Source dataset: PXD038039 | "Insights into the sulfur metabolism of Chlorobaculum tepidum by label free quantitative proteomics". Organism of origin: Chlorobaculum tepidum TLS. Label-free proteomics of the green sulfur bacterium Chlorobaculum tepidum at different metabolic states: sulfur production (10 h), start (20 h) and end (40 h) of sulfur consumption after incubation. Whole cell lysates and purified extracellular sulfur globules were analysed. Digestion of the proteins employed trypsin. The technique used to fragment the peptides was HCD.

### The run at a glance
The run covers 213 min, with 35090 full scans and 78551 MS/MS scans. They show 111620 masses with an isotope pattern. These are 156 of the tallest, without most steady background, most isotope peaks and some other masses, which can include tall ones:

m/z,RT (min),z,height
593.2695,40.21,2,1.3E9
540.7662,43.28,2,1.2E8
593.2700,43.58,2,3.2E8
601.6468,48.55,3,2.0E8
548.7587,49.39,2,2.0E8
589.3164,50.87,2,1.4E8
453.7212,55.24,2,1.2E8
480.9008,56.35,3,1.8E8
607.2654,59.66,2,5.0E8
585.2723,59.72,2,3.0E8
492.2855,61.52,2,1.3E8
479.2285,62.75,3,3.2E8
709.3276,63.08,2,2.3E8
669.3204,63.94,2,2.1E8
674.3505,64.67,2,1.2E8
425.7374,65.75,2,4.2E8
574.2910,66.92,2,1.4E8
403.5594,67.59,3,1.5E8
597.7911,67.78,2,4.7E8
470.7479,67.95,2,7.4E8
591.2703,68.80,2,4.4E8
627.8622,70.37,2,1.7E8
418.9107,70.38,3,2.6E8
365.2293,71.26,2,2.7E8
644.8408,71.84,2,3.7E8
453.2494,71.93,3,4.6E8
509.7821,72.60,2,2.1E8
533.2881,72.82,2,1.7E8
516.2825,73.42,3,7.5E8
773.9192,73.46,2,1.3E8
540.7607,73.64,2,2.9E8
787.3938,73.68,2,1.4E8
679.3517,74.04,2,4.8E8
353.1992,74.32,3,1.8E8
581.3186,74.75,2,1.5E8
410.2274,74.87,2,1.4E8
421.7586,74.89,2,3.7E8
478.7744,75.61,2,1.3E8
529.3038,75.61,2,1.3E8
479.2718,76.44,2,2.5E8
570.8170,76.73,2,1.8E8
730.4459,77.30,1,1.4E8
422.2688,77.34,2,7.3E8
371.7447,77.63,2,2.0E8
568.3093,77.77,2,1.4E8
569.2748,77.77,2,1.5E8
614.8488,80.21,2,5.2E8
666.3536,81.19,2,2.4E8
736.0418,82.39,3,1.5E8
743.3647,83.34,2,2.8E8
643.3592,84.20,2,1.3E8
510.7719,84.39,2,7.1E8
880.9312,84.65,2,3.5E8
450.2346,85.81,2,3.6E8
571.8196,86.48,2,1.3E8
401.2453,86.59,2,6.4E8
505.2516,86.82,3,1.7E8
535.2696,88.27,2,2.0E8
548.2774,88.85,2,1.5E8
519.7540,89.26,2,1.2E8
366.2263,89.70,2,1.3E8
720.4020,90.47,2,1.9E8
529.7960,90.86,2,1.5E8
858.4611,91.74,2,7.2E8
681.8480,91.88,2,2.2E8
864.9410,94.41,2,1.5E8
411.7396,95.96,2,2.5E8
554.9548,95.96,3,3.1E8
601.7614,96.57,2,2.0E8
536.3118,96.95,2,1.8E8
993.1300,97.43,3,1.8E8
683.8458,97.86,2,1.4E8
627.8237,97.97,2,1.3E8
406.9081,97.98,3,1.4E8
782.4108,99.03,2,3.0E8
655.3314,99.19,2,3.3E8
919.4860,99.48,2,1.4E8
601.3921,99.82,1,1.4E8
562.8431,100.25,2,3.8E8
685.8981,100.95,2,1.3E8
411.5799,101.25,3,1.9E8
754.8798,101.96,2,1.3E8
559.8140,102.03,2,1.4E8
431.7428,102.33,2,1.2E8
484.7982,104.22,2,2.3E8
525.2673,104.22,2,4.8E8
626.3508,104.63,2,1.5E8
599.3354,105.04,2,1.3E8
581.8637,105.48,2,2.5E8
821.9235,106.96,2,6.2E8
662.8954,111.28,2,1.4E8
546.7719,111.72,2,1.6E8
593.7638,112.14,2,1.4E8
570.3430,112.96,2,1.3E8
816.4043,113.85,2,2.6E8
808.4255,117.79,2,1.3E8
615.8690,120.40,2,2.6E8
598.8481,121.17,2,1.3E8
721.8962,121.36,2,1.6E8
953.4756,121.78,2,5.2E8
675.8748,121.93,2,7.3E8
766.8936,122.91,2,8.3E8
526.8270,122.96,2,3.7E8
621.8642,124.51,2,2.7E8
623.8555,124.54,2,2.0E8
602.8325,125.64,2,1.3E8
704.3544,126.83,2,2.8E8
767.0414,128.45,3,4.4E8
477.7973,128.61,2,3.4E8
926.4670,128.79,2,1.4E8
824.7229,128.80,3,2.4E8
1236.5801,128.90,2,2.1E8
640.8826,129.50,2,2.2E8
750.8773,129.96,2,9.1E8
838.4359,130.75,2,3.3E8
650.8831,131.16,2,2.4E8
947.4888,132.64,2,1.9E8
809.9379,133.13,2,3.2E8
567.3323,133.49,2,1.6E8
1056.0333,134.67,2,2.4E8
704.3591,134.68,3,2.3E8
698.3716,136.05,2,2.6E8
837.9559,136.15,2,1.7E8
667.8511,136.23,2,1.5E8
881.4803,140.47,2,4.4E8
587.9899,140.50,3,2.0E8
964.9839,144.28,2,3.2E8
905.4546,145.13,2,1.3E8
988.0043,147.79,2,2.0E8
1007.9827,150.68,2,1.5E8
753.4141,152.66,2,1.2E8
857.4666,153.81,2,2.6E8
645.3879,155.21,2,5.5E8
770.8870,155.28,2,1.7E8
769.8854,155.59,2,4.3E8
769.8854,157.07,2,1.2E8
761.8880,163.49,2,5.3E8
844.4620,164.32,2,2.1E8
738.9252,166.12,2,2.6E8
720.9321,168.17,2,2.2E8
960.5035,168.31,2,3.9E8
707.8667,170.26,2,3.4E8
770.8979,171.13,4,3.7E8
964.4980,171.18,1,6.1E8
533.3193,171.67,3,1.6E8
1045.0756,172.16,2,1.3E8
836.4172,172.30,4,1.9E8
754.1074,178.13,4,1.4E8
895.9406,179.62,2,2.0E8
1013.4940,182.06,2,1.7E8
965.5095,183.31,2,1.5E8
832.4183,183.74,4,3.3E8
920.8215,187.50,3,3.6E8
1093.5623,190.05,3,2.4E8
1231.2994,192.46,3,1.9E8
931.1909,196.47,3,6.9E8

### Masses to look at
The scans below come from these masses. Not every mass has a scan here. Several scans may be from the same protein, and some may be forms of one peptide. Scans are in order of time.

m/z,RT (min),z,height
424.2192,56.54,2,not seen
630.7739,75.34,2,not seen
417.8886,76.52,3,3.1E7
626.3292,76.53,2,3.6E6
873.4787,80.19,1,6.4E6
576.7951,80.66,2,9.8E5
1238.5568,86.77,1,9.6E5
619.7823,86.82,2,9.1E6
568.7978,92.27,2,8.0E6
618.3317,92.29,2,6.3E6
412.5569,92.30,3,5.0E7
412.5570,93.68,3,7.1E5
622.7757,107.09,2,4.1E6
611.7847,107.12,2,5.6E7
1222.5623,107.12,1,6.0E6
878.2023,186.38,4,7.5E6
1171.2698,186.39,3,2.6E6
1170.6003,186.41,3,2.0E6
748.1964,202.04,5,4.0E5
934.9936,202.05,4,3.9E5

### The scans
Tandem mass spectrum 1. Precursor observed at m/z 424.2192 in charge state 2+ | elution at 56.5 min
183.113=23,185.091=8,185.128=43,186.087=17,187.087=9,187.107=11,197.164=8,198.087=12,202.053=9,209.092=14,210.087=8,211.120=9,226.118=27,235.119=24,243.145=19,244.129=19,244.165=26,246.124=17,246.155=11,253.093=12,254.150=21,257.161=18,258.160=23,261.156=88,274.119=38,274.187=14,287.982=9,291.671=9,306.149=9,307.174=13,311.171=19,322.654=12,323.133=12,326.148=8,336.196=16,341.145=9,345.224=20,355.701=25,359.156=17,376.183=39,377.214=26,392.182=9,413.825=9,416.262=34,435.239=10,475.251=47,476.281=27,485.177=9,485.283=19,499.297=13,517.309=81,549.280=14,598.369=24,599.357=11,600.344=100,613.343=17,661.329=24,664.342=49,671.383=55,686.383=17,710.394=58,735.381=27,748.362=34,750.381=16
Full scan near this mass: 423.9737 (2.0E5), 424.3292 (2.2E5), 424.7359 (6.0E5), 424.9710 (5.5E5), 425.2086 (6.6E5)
Candidate peptides:
1. VSWVDNK	0.99
Identified fragments: y2 261.156 | y4 475.251 | y3 376.183 | y6 748.362 | y5 661.329 | y2-NH3 244.129 | y2-H2O 243.145 | y3-NH3 359.156 | y5-NH3^2+ 322.654 | b2 187.107
Another precursor seems to contribute: LAM(ox)TAAVR, charge 2, m/z 424.74; its peaks: b2 185.128 | y2 274.187 | y3 345.224 | y4 416.262 | y5 517.309 | y6 664.342 | y7 735.381

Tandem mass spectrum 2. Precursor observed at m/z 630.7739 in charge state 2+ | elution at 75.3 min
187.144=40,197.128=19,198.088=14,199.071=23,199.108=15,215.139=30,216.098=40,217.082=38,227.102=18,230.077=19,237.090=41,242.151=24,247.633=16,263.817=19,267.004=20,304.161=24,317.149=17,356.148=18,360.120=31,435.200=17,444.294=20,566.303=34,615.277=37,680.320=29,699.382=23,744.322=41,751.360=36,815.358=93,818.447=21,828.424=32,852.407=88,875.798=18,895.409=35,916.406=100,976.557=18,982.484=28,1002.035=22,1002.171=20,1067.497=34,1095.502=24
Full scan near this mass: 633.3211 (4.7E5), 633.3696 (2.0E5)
Candidate peptides: no peptide assigned

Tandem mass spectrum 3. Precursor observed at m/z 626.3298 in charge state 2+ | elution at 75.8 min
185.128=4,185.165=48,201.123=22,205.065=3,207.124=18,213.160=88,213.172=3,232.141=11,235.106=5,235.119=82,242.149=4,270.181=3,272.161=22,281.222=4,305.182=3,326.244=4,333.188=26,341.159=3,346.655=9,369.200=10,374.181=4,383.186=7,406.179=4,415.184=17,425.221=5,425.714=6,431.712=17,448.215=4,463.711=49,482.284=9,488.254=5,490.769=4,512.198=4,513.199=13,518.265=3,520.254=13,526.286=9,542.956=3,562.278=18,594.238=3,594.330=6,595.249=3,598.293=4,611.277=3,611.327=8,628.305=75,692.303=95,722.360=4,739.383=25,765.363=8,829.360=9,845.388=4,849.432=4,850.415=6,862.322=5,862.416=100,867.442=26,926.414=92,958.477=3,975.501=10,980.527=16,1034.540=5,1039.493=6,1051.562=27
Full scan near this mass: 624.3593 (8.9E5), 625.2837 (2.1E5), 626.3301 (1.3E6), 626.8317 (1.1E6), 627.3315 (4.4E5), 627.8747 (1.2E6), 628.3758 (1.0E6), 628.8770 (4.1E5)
Candidate peptides:
1. VLIPHPM(ox)DTGR	0.99
Identified fragments: y8-CH4SO 862.416 | y6 692.303 | y8 926.414 | b2 213.160 | internal-PH 235.119 | y6-CH4SO 628.305 | y8^2+ 463.711 | a2 185.165 | y3 333.188 | internal-PH-CO 207.124 | y8-CH4SO^2+ 431.712 | y7^2+ 415.184 | y9^2+ 520.254 | y2 232.141 | y9-CH4SO 975.501 | y7 829.360 | y6^2+ 346.655 | y7-CH4SO 765.363 | y7-CH4SO^2+ 383.186 | precursor-CH4SO^2+ 594.330 | y9 1039.493 | y9-CH4SO^2+ 488.254 | b3 326.244 | y4 448.215 | y7-H2O^2+ 406.179 | internal-PHPM(ox)D 594.238 | y5 595.249

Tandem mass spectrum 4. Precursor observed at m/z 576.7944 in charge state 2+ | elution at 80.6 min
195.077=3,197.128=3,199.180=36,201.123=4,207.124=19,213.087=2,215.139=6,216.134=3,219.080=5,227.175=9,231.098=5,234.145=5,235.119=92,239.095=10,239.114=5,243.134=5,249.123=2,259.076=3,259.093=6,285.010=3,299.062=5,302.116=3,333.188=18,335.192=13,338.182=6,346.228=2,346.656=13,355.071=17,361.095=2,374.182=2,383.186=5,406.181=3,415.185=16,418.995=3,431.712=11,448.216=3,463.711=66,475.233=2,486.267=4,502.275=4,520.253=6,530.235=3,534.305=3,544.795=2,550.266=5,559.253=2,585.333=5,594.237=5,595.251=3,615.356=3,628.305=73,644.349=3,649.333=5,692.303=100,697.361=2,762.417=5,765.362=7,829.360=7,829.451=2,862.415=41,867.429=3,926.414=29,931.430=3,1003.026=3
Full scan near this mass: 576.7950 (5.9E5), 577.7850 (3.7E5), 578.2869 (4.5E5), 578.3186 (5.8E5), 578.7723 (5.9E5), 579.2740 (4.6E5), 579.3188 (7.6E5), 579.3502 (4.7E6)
Compared with scan 3, the neutral mass is about 99.07 Da lighter. Recurring here: that scan's y5, y6, y6^2+, y7, y7^2+, y8, y8^2+ and y9^2+. Shifted by that mass: scan 3's b3 to 227.175 (b2 here).
Candidate peptides:
1. LIPHPM(ox)DTGR	0.99
Identified fragments: y6 692.303 | internal-PH 235.119 | y6-CH4SO 628.305 | y8^2+ 463.711 | y8-CH4SO 862.415 | a2 199.180 | y8 926.414 | internal-PH-CO 207.124 | y3 333.188 | y7^2+ 415.185 | y6^2+ 346.656 | y8-CH4SO^2+ 431.712 | b2 227.175 | y7 829.360 | y7-CH4SO 765.362 | y9^2+ 520.253 | internal-PHPM(ox)D 594.237 | y7-CH4SO^2+ 383.186 | y5 595.251 | y4 448.216 | y7-H2O^2+ 406.181 | precursor-CH4SO^2+ 544.795

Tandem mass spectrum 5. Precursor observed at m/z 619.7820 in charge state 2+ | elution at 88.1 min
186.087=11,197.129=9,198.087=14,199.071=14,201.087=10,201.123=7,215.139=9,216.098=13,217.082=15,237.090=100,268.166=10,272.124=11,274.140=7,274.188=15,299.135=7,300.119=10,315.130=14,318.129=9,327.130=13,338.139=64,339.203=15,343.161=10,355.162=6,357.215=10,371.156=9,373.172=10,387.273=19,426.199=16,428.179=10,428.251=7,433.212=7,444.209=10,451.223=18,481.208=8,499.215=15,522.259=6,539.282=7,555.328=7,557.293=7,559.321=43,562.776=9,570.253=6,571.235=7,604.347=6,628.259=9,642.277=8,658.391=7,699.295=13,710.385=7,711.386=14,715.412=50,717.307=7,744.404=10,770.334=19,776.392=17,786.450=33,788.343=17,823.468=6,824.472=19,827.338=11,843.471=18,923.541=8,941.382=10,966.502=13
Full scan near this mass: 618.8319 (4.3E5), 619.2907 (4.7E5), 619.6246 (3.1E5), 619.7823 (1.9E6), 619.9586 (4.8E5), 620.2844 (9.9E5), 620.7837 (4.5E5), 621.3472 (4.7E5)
Candidate peptides:
1. GASETAEAAITAM(ox)	0.90
Identified fragments: y2 237.090 | y3 338.139 | b9-H2O 770.334 | y4 451.223 | b9 788.343 | b6-H2O 499.215 | b3-H2O 198.087 | b8-H2O 699.295 | b3 216.098 | b4-H2O 327.130 | internal-AEA 272.124 | internal-AAIT 357.215 | internal-SET-H2O 300.119 | internal-AEAA 343.161 | b5-H2O 428.179 | internal-TAEA 373.172 | b7-H2O 628.259 | internal-SET 318.129 | y4-H2O 433.212 | y3-CH4SO 274.140 | b8 717.307 | y5 522.259

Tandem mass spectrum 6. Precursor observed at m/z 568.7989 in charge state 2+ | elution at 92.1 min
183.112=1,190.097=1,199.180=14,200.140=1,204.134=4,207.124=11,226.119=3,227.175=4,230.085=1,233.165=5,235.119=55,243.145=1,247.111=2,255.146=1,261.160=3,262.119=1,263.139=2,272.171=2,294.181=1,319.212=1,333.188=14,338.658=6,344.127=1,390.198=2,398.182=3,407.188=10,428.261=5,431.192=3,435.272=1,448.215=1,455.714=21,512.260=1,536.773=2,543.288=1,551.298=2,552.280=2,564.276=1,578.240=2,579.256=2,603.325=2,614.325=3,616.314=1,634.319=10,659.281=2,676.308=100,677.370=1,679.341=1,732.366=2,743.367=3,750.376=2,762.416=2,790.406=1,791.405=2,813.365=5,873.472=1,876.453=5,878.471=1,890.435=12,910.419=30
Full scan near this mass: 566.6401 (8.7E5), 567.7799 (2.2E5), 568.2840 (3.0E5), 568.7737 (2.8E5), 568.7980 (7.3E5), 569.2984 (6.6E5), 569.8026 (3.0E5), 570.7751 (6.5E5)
Against scan 4, this peptide measures about 15.99 Da lighter. Recurring here: that scan's b2, y3 and y4. Shifted by that mass, divided by the ion's charge: scan 4's y5 to 579.256, y6 to 676.308, y6^2+ to 338.658, y7 to 813.365, y7^2+ to 407.188.
Candidate peptides:
1. LIPHPMDTGR	0.99
Identified fragments: y6 676.308 | internal-PH 235.119 | y8 910.419 | y8^2+ 455.714 | a2 199.180 | y3 333.188 | internal-PH-CO 207.124 | y7^2+ 407.188 | y6^2+ 338.658 | y7 813.365 | b2 227.175 | y7-H2O^2+ 398.182 | y4-NH3 431.192 | y6-NH3 659.281 | y5 579.256 | internal-PHPMD 578.240 | y4 448.215 | internal-PMD 344.127 | y9^2+ 512.260

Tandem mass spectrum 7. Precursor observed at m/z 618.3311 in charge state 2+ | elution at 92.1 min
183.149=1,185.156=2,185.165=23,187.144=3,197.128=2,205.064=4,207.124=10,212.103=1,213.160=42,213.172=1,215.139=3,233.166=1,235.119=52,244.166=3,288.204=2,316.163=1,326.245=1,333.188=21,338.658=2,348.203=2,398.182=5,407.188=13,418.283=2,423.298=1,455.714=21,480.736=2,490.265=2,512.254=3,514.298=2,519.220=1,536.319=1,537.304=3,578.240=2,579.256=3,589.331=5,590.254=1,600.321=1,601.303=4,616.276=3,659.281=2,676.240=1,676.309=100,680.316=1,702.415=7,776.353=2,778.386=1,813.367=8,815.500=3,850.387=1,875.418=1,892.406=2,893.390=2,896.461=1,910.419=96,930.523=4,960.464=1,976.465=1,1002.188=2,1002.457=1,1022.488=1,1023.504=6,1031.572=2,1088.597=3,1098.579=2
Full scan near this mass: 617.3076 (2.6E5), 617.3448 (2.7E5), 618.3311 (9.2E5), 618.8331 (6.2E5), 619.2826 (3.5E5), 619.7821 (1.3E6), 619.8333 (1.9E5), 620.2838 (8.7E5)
Against scan 3, this peptide measures about 16.00 Da lighter. The peaks in common include scan 3's b2, b3 and y3. Shifted by that mass, divided by the ion's charge: that scan's y5 to 579.256, y6 to 676.309, y6^2+ to 338.658, y7 to 813.367, y7^2+ to 407.188.
Candidate peptides:
1. VLIPHPMDTGR	0.99
Identified fragments: y6 676.309 | y8 910.419 | internal-PH 235.119 | b2 213.160 | a2 185.165 | y3 333.188 | y8^2+ 455.714 | y7^2+ 407.188 | internal-PH-CO 207.124 | y7 813.367 | y9 1023.504 | y7-H2O^2+ 398.182 | y5 579.256 | y9^2+ 512.254 | y8-NH3 893.390 | y8-H2O 892.406 | y6-NH3 659.281 | internal-IPH 348.203 | y6^2+ 338.658 | internal-PHPMD 578.240 | b4 423.298 | b3 326.245 | y3-NH3 316.163
Another precursor seems to contribute: ITFVSVDENGR, charge 2, m/z 618.81; its peaks: b2 215.139 | y5 590.254 | y7 776.353 | y8 875.418 | y9 1022.488

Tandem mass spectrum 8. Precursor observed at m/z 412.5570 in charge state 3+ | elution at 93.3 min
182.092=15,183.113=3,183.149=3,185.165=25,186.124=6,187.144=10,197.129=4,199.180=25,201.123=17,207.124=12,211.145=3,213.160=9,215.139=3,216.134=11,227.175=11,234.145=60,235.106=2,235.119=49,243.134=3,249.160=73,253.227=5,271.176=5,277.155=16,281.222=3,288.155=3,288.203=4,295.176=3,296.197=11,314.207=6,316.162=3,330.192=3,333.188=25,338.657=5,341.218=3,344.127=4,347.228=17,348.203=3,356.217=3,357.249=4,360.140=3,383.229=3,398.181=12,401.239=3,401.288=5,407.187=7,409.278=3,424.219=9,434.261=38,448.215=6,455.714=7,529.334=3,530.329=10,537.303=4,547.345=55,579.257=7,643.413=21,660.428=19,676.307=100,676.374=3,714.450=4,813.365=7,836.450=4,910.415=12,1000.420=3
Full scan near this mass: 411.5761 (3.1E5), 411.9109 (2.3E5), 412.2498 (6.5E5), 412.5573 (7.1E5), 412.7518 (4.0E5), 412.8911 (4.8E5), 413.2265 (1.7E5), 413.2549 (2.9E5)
The same neutral mass as scan 7, in a different charge state. Recurring here: scan 7's y3, y5, y6, y6^2+, y7, y7^2+, y8 and y8^2+.
Candidate peptides:
1. VLIPHPMDTGR	0.99
Identified fragments: y6 676.307 | a2 185.165 | y3 333.188 | y8 910.415 | y7-H2O^2+ 398.181 | b2 213.160 | y7^2+ 407.187 | y7 813.365 | y5 579.257 | y8^2+ 455.714 | y4 448.215 | y6^2+ 338.657 | internal-PMD 344.127 | internal-IPH 348.203 | y3-NH3 316.162

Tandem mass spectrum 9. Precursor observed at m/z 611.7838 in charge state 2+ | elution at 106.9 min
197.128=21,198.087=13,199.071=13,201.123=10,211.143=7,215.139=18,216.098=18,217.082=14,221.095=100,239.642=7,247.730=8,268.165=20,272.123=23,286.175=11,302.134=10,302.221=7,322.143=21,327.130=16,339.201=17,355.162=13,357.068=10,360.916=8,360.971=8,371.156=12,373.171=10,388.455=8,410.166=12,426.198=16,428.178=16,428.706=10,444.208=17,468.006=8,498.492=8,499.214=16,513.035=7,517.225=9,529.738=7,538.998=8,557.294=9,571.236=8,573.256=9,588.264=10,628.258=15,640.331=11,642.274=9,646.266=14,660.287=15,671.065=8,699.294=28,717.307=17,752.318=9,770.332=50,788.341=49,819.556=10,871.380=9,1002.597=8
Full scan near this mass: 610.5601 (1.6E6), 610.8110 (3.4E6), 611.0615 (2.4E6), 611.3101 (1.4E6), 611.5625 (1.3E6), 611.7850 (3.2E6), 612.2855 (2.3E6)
Compared with scan 5, the neutral mass is about 16.00 Da lighter. Shared peaks include scan 5's b3, b8 and b9. Shifted by that mass: that scan's y2 to 221.095, y3 to 322.143.
Candidate peptides:
1. GASETAEAAITAM	0.99
Identified fragments: y2 221.095 | b9-H2O 770.332 | b9 788.341 | b8-H2O 699.294 | internal-AEA 272.123 | y3 322.143 | internal-IT-H2O 197.128 | internal-AIT-H2O 268.165 | internal-IT 215.139 | b3 216.098 | b8 717.307 | b5-H2O 428.178 | b4-H2O 327.130 | b6-H2O 499.214 | b7-H2O 628.258 | b7 646.266 | internal-SE 217.082 | b3-H2O 198.087 | internal-SE-H2O 199.071 | internal-AIT 286.175 | internal-TAEA 373.171 | internal-ETA 302.134 | b6 517.225

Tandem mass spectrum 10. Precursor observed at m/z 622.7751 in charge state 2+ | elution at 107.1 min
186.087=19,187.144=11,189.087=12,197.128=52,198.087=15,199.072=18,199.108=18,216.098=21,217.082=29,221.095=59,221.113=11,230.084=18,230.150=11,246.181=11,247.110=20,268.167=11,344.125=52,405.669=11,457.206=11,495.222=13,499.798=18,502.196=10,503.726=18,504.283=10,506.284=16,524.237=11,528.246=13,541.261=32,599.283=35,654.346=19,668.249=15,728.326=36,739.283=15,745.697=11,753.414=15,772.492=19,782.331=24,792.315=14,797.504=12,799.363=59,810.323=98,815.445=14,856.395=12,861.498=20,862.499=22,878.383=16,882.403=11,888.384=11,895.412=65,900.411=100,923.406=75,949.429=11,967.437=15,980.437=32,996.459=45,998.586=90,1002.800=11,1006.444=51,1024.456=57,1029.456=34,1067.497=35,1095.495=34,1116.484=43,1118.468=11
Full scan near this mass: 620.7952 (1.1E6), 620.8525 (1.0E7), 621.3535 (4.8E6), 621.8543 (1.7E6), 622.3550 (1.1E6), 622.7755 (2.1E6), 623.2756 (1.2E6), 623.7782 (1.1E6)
Against scan 9, this peptide measures about 21.98 Da heavier. The peaks in common include that scan's b3 and y2. Moved by the same mass: scan 9's b7 to 668.249, b8 to 739.283, b9 to 810.323.
Candidate peptides:
1. GASETAEAAITAM and a sodium ion in place of a proton (+21.982 Da), position not fixed by the fragments	0.90
Identified fragments: y9 900.411 | b9 810.323 | b10 923.406 | a10 895.412 | y2 221.095 | y8 799.363 | b11 1024.456 | b11-H2O 1006.444 | a11 996.459 | y11 1116.484 | y7 728.326 | a12 1067.497 | y10 1029.456 | b12 1095.495 | internal-SE 217.082 | a9 782.331 | b3 216.098 | internal-SE-H2O 199.072 | b7 668.249 | b3-H2O 198.087 | b8 739.283 | b9-H2O 792.315 | internal-SE-CO 189.087 | y9-H2O 882.403

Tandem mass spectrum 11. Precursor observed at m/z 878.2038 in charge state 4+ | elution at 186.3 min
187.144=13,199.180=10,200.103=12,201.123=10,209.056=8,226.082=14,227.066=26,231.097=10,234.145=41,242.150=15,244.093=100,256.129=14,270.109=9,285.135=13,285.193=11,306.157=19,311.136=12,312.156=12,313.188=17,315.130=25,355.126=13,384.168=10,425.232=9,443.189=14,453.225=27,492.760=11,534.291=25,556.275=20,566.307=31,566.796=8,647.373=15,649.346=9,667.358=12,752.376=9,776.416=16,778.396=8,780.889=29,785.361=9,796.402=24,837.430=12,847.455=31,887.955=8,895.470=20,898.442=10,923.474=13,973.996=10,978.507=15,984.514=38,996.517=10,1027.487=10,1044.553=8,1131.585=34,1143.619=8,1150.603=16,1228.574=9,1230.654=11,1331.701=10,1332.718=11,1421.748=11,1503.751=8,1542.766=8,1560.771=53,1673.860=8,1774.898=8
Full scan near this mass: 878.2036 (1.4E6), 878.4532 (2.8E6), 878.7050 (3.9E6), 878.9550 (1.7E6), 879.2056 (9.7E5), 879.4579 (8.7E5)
Candidate peptides:
1. DQAGALIPAHFITEVTATIGGDTVFHAELGSGVSK	0.99
Identified fragments: b2 244.093 | y16 1560.771 | y2 234.145 | y10 984.514 | y11 1131.585 | y9 847.455 | internal-PAHFI 566.307 | y16^2+ 780.889 | internal-PAHF 453.225 | b2-NH3 227.066 | y6 534.291 | b3 315.130 | b6 556.275 | internal-PAH 306.157 | internal-AGAL 313.188 | y8 776.416 | internal-GAL 242.150 | y7 647.373 | b2-H2O 226.082 | b5 443.189 | internal-HF 285.135 | b4-NH3 355.126 | y19^2+ 923.474 | y17^2+ 837.430 | internal-QA 200.103 | internal-PAHFIT 667.358 | y10^2+ 492.760 | y12 1230.654 | y13 1331.701 | y20^2+ 973.996 | internal-VT 201.123 | internal-TE 231.097 | y15^2+ 752.376 | y17 1673.860 | y15 1503.751 | y16-H2O 1542.766 | y18 1774.898 | y18^2+ 887.955

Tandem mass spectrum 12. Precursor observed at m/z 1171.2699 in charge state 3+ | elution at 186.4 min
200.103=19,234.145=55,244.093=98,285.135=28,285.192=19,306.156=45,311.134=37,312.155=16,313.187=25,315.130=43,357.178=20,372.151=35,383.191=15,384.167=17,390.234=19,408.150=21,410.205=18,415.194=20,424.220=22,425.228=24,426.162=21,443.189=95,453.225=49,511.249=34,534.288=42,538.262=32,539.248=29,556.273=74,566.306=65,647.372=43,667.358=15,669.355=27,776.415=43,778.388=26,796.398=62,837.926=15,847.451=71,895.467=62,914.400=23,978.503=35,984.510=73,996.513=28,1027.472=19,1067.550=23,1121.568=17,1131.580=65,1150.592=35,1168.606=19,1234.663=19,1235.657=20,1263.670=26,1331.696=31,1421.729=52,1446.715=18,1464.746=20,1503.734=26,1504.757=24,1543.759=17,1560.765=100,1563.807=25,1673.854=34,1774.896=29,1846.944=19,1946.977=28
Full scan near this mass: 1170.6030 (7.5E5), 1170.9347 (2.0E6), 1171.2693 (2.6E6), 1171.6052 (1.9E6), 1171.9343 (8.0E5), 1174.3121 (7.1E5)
Candidate peptides:
1. DQAGALIPAHFITEVTATIGGDTVFHAELGSGVSK selected as M+2	0.99
Identified fragments: y16 1560.765 | b2 244.093 | b5 443.189 | b6 556.273 | y10 984.510 | y9 847.451 | y11 1131.580 | internal-PAHFI 566.306 | y2 234.145 | internal-PAHF 453.225 | internal-PAH 306.156 | y8 776.415 | y7 647.372 | b3 315.130 | y6 534.288 | b4 372.151 | y17 1673.854 | b6-H2O 538.262 | y13 1331.696 | b6-NH3 539.248 | y18 1774.896 | y20 1946.977 | internal-HF 285.135 | b7 669.355 | y15 1503.734 | b15 1563.807 | internal-AGAL 313.187 | b5-NH3 426.162 | b14 1464.746 | b12 isotope 1235.657 | a5 415.194 | internal-QA 200.103 | b12 1234.663 | y4 390.234 | y14 1446.715 | b11 1121.568 | internal-PAHFIT 667.358

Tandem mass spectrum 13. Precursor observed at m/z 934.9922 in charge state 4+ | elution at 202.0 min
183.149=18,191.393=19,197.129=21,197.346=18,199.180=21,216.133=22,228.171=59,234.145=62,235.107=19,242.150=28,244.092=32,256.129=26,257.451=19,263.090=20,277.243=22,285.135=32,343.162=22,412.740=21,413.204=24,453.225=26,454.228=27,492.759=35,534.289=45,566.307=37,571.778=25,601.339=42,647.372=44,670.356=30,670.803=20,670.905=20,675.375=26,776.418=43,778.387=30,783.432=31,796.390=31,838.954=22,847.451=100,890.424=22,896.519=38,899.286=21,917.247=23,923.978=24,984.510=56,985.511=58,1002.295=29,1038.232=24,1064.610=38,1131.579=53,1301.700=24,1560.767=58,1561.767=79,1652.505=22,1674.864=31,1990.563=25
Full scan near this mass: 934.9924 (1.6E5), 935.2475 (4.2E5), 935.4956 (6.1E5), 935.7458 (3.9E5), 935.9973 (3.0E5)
Against scan 11, the neutral mass is about 227.15 Da heavier. Recurring here: scan 11's y6, y7, y8, y9, y10, y10^2+, y11 and y16. Moved by the same mass: scan 11's b5 to 670.356 (b7 here), b6 to 783.432 (b8 here).
Candidate peptides:
1. VKDQAGALIPAHFITEVTATIGGDTVFHAELGSGVSK	0.90
Identified fragments: y9 847.451 | y16 isotope 1561.767 | y2 234.145 | b2 228.171 | y16 1560.767 | y29^3+ 985.511 | y10 984.510 | y11 1131.579 | y6 534.289 | y7 647.372 | y8 776.418 | b12^2+ 601.339 | b11 1064.610 | b9 896.519 | internal-PAHFI 566.307 | y10^2+ 492.759 | internal-HF 285.135 | internal-DQ 244.092 | b8 783.432 | b7 670.356 | internal-GAL 242.150 | b4-NH3 454.228 | internal-PAHF 453.225 | y2-H2O 216.133 | internal-IGGD 343.162

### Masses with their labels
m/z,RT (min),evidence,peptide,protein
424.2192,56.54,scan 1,VSWVDNK,soxZ
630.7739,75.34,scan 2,no label,-
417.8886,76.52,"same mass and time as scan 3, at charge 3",VLIPHPM(ox)DTGR,soxZ
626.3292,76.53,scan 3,VLIPHPM(ox)DTGR,soxZ
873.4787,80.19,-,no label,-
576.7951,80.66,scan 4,LIPHPM(ox)DTGR,soxZ
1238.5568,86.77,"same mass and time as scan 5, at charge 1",GASETAEAAITAM(ox),soxZ
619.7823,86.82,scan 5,GASETAEAAITAM(ox),soxZ
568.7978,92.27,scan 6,LIPHPMDTGR,soxZ
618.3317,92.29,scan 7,VLIPHPMDTGR,soxZ
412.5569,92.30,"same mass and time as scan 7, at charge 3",VLIPHPMDTGR,soxZ
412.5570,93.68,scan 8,VLIPHPMDTGR,soxZ
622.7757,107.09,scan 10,"GASETAEAAITAM and a sodium ion in place of a proton (+21.982 Da), position not fixed by the fragments",soxZ
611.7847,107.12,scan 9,GASETAEAAITAM,soxZ
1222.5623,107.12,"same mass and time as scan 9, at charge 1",GASETAEAAITAM,soxZ
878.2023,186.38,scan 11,DQAGALIPAHFITEVTATIGGDTVFHAELGSGVSK,soxZ
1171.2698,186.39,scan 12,DQAGALIPAHFITEVTATIGGDTVFHAELGSGVSK selected as M+2,soxZ
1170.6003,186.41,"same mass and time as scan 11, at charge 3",DQAGALIPAHFITEVTATIGGDTVFHAELGSGVSK,soxZ
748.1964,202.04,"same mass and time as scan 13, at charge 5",VKDQAGALIPAHFITEVTATIGGDTVFHAELGSGVSK,soxZ
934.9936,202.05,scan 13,VKDQAGALIPAHFITEVTATIGGDTVFHAELGSGVSK,soxZ

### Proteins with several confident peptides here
- Scans 1, 3, 4, 5, 6, 7, 8, 9, 10, 11, 12 and 13: 6 peptides of Sulfur oxidation protein SoxZ (soxZ, Q8KDM8). These scans cover residues 16-63 and 82-101 of its 101 residues.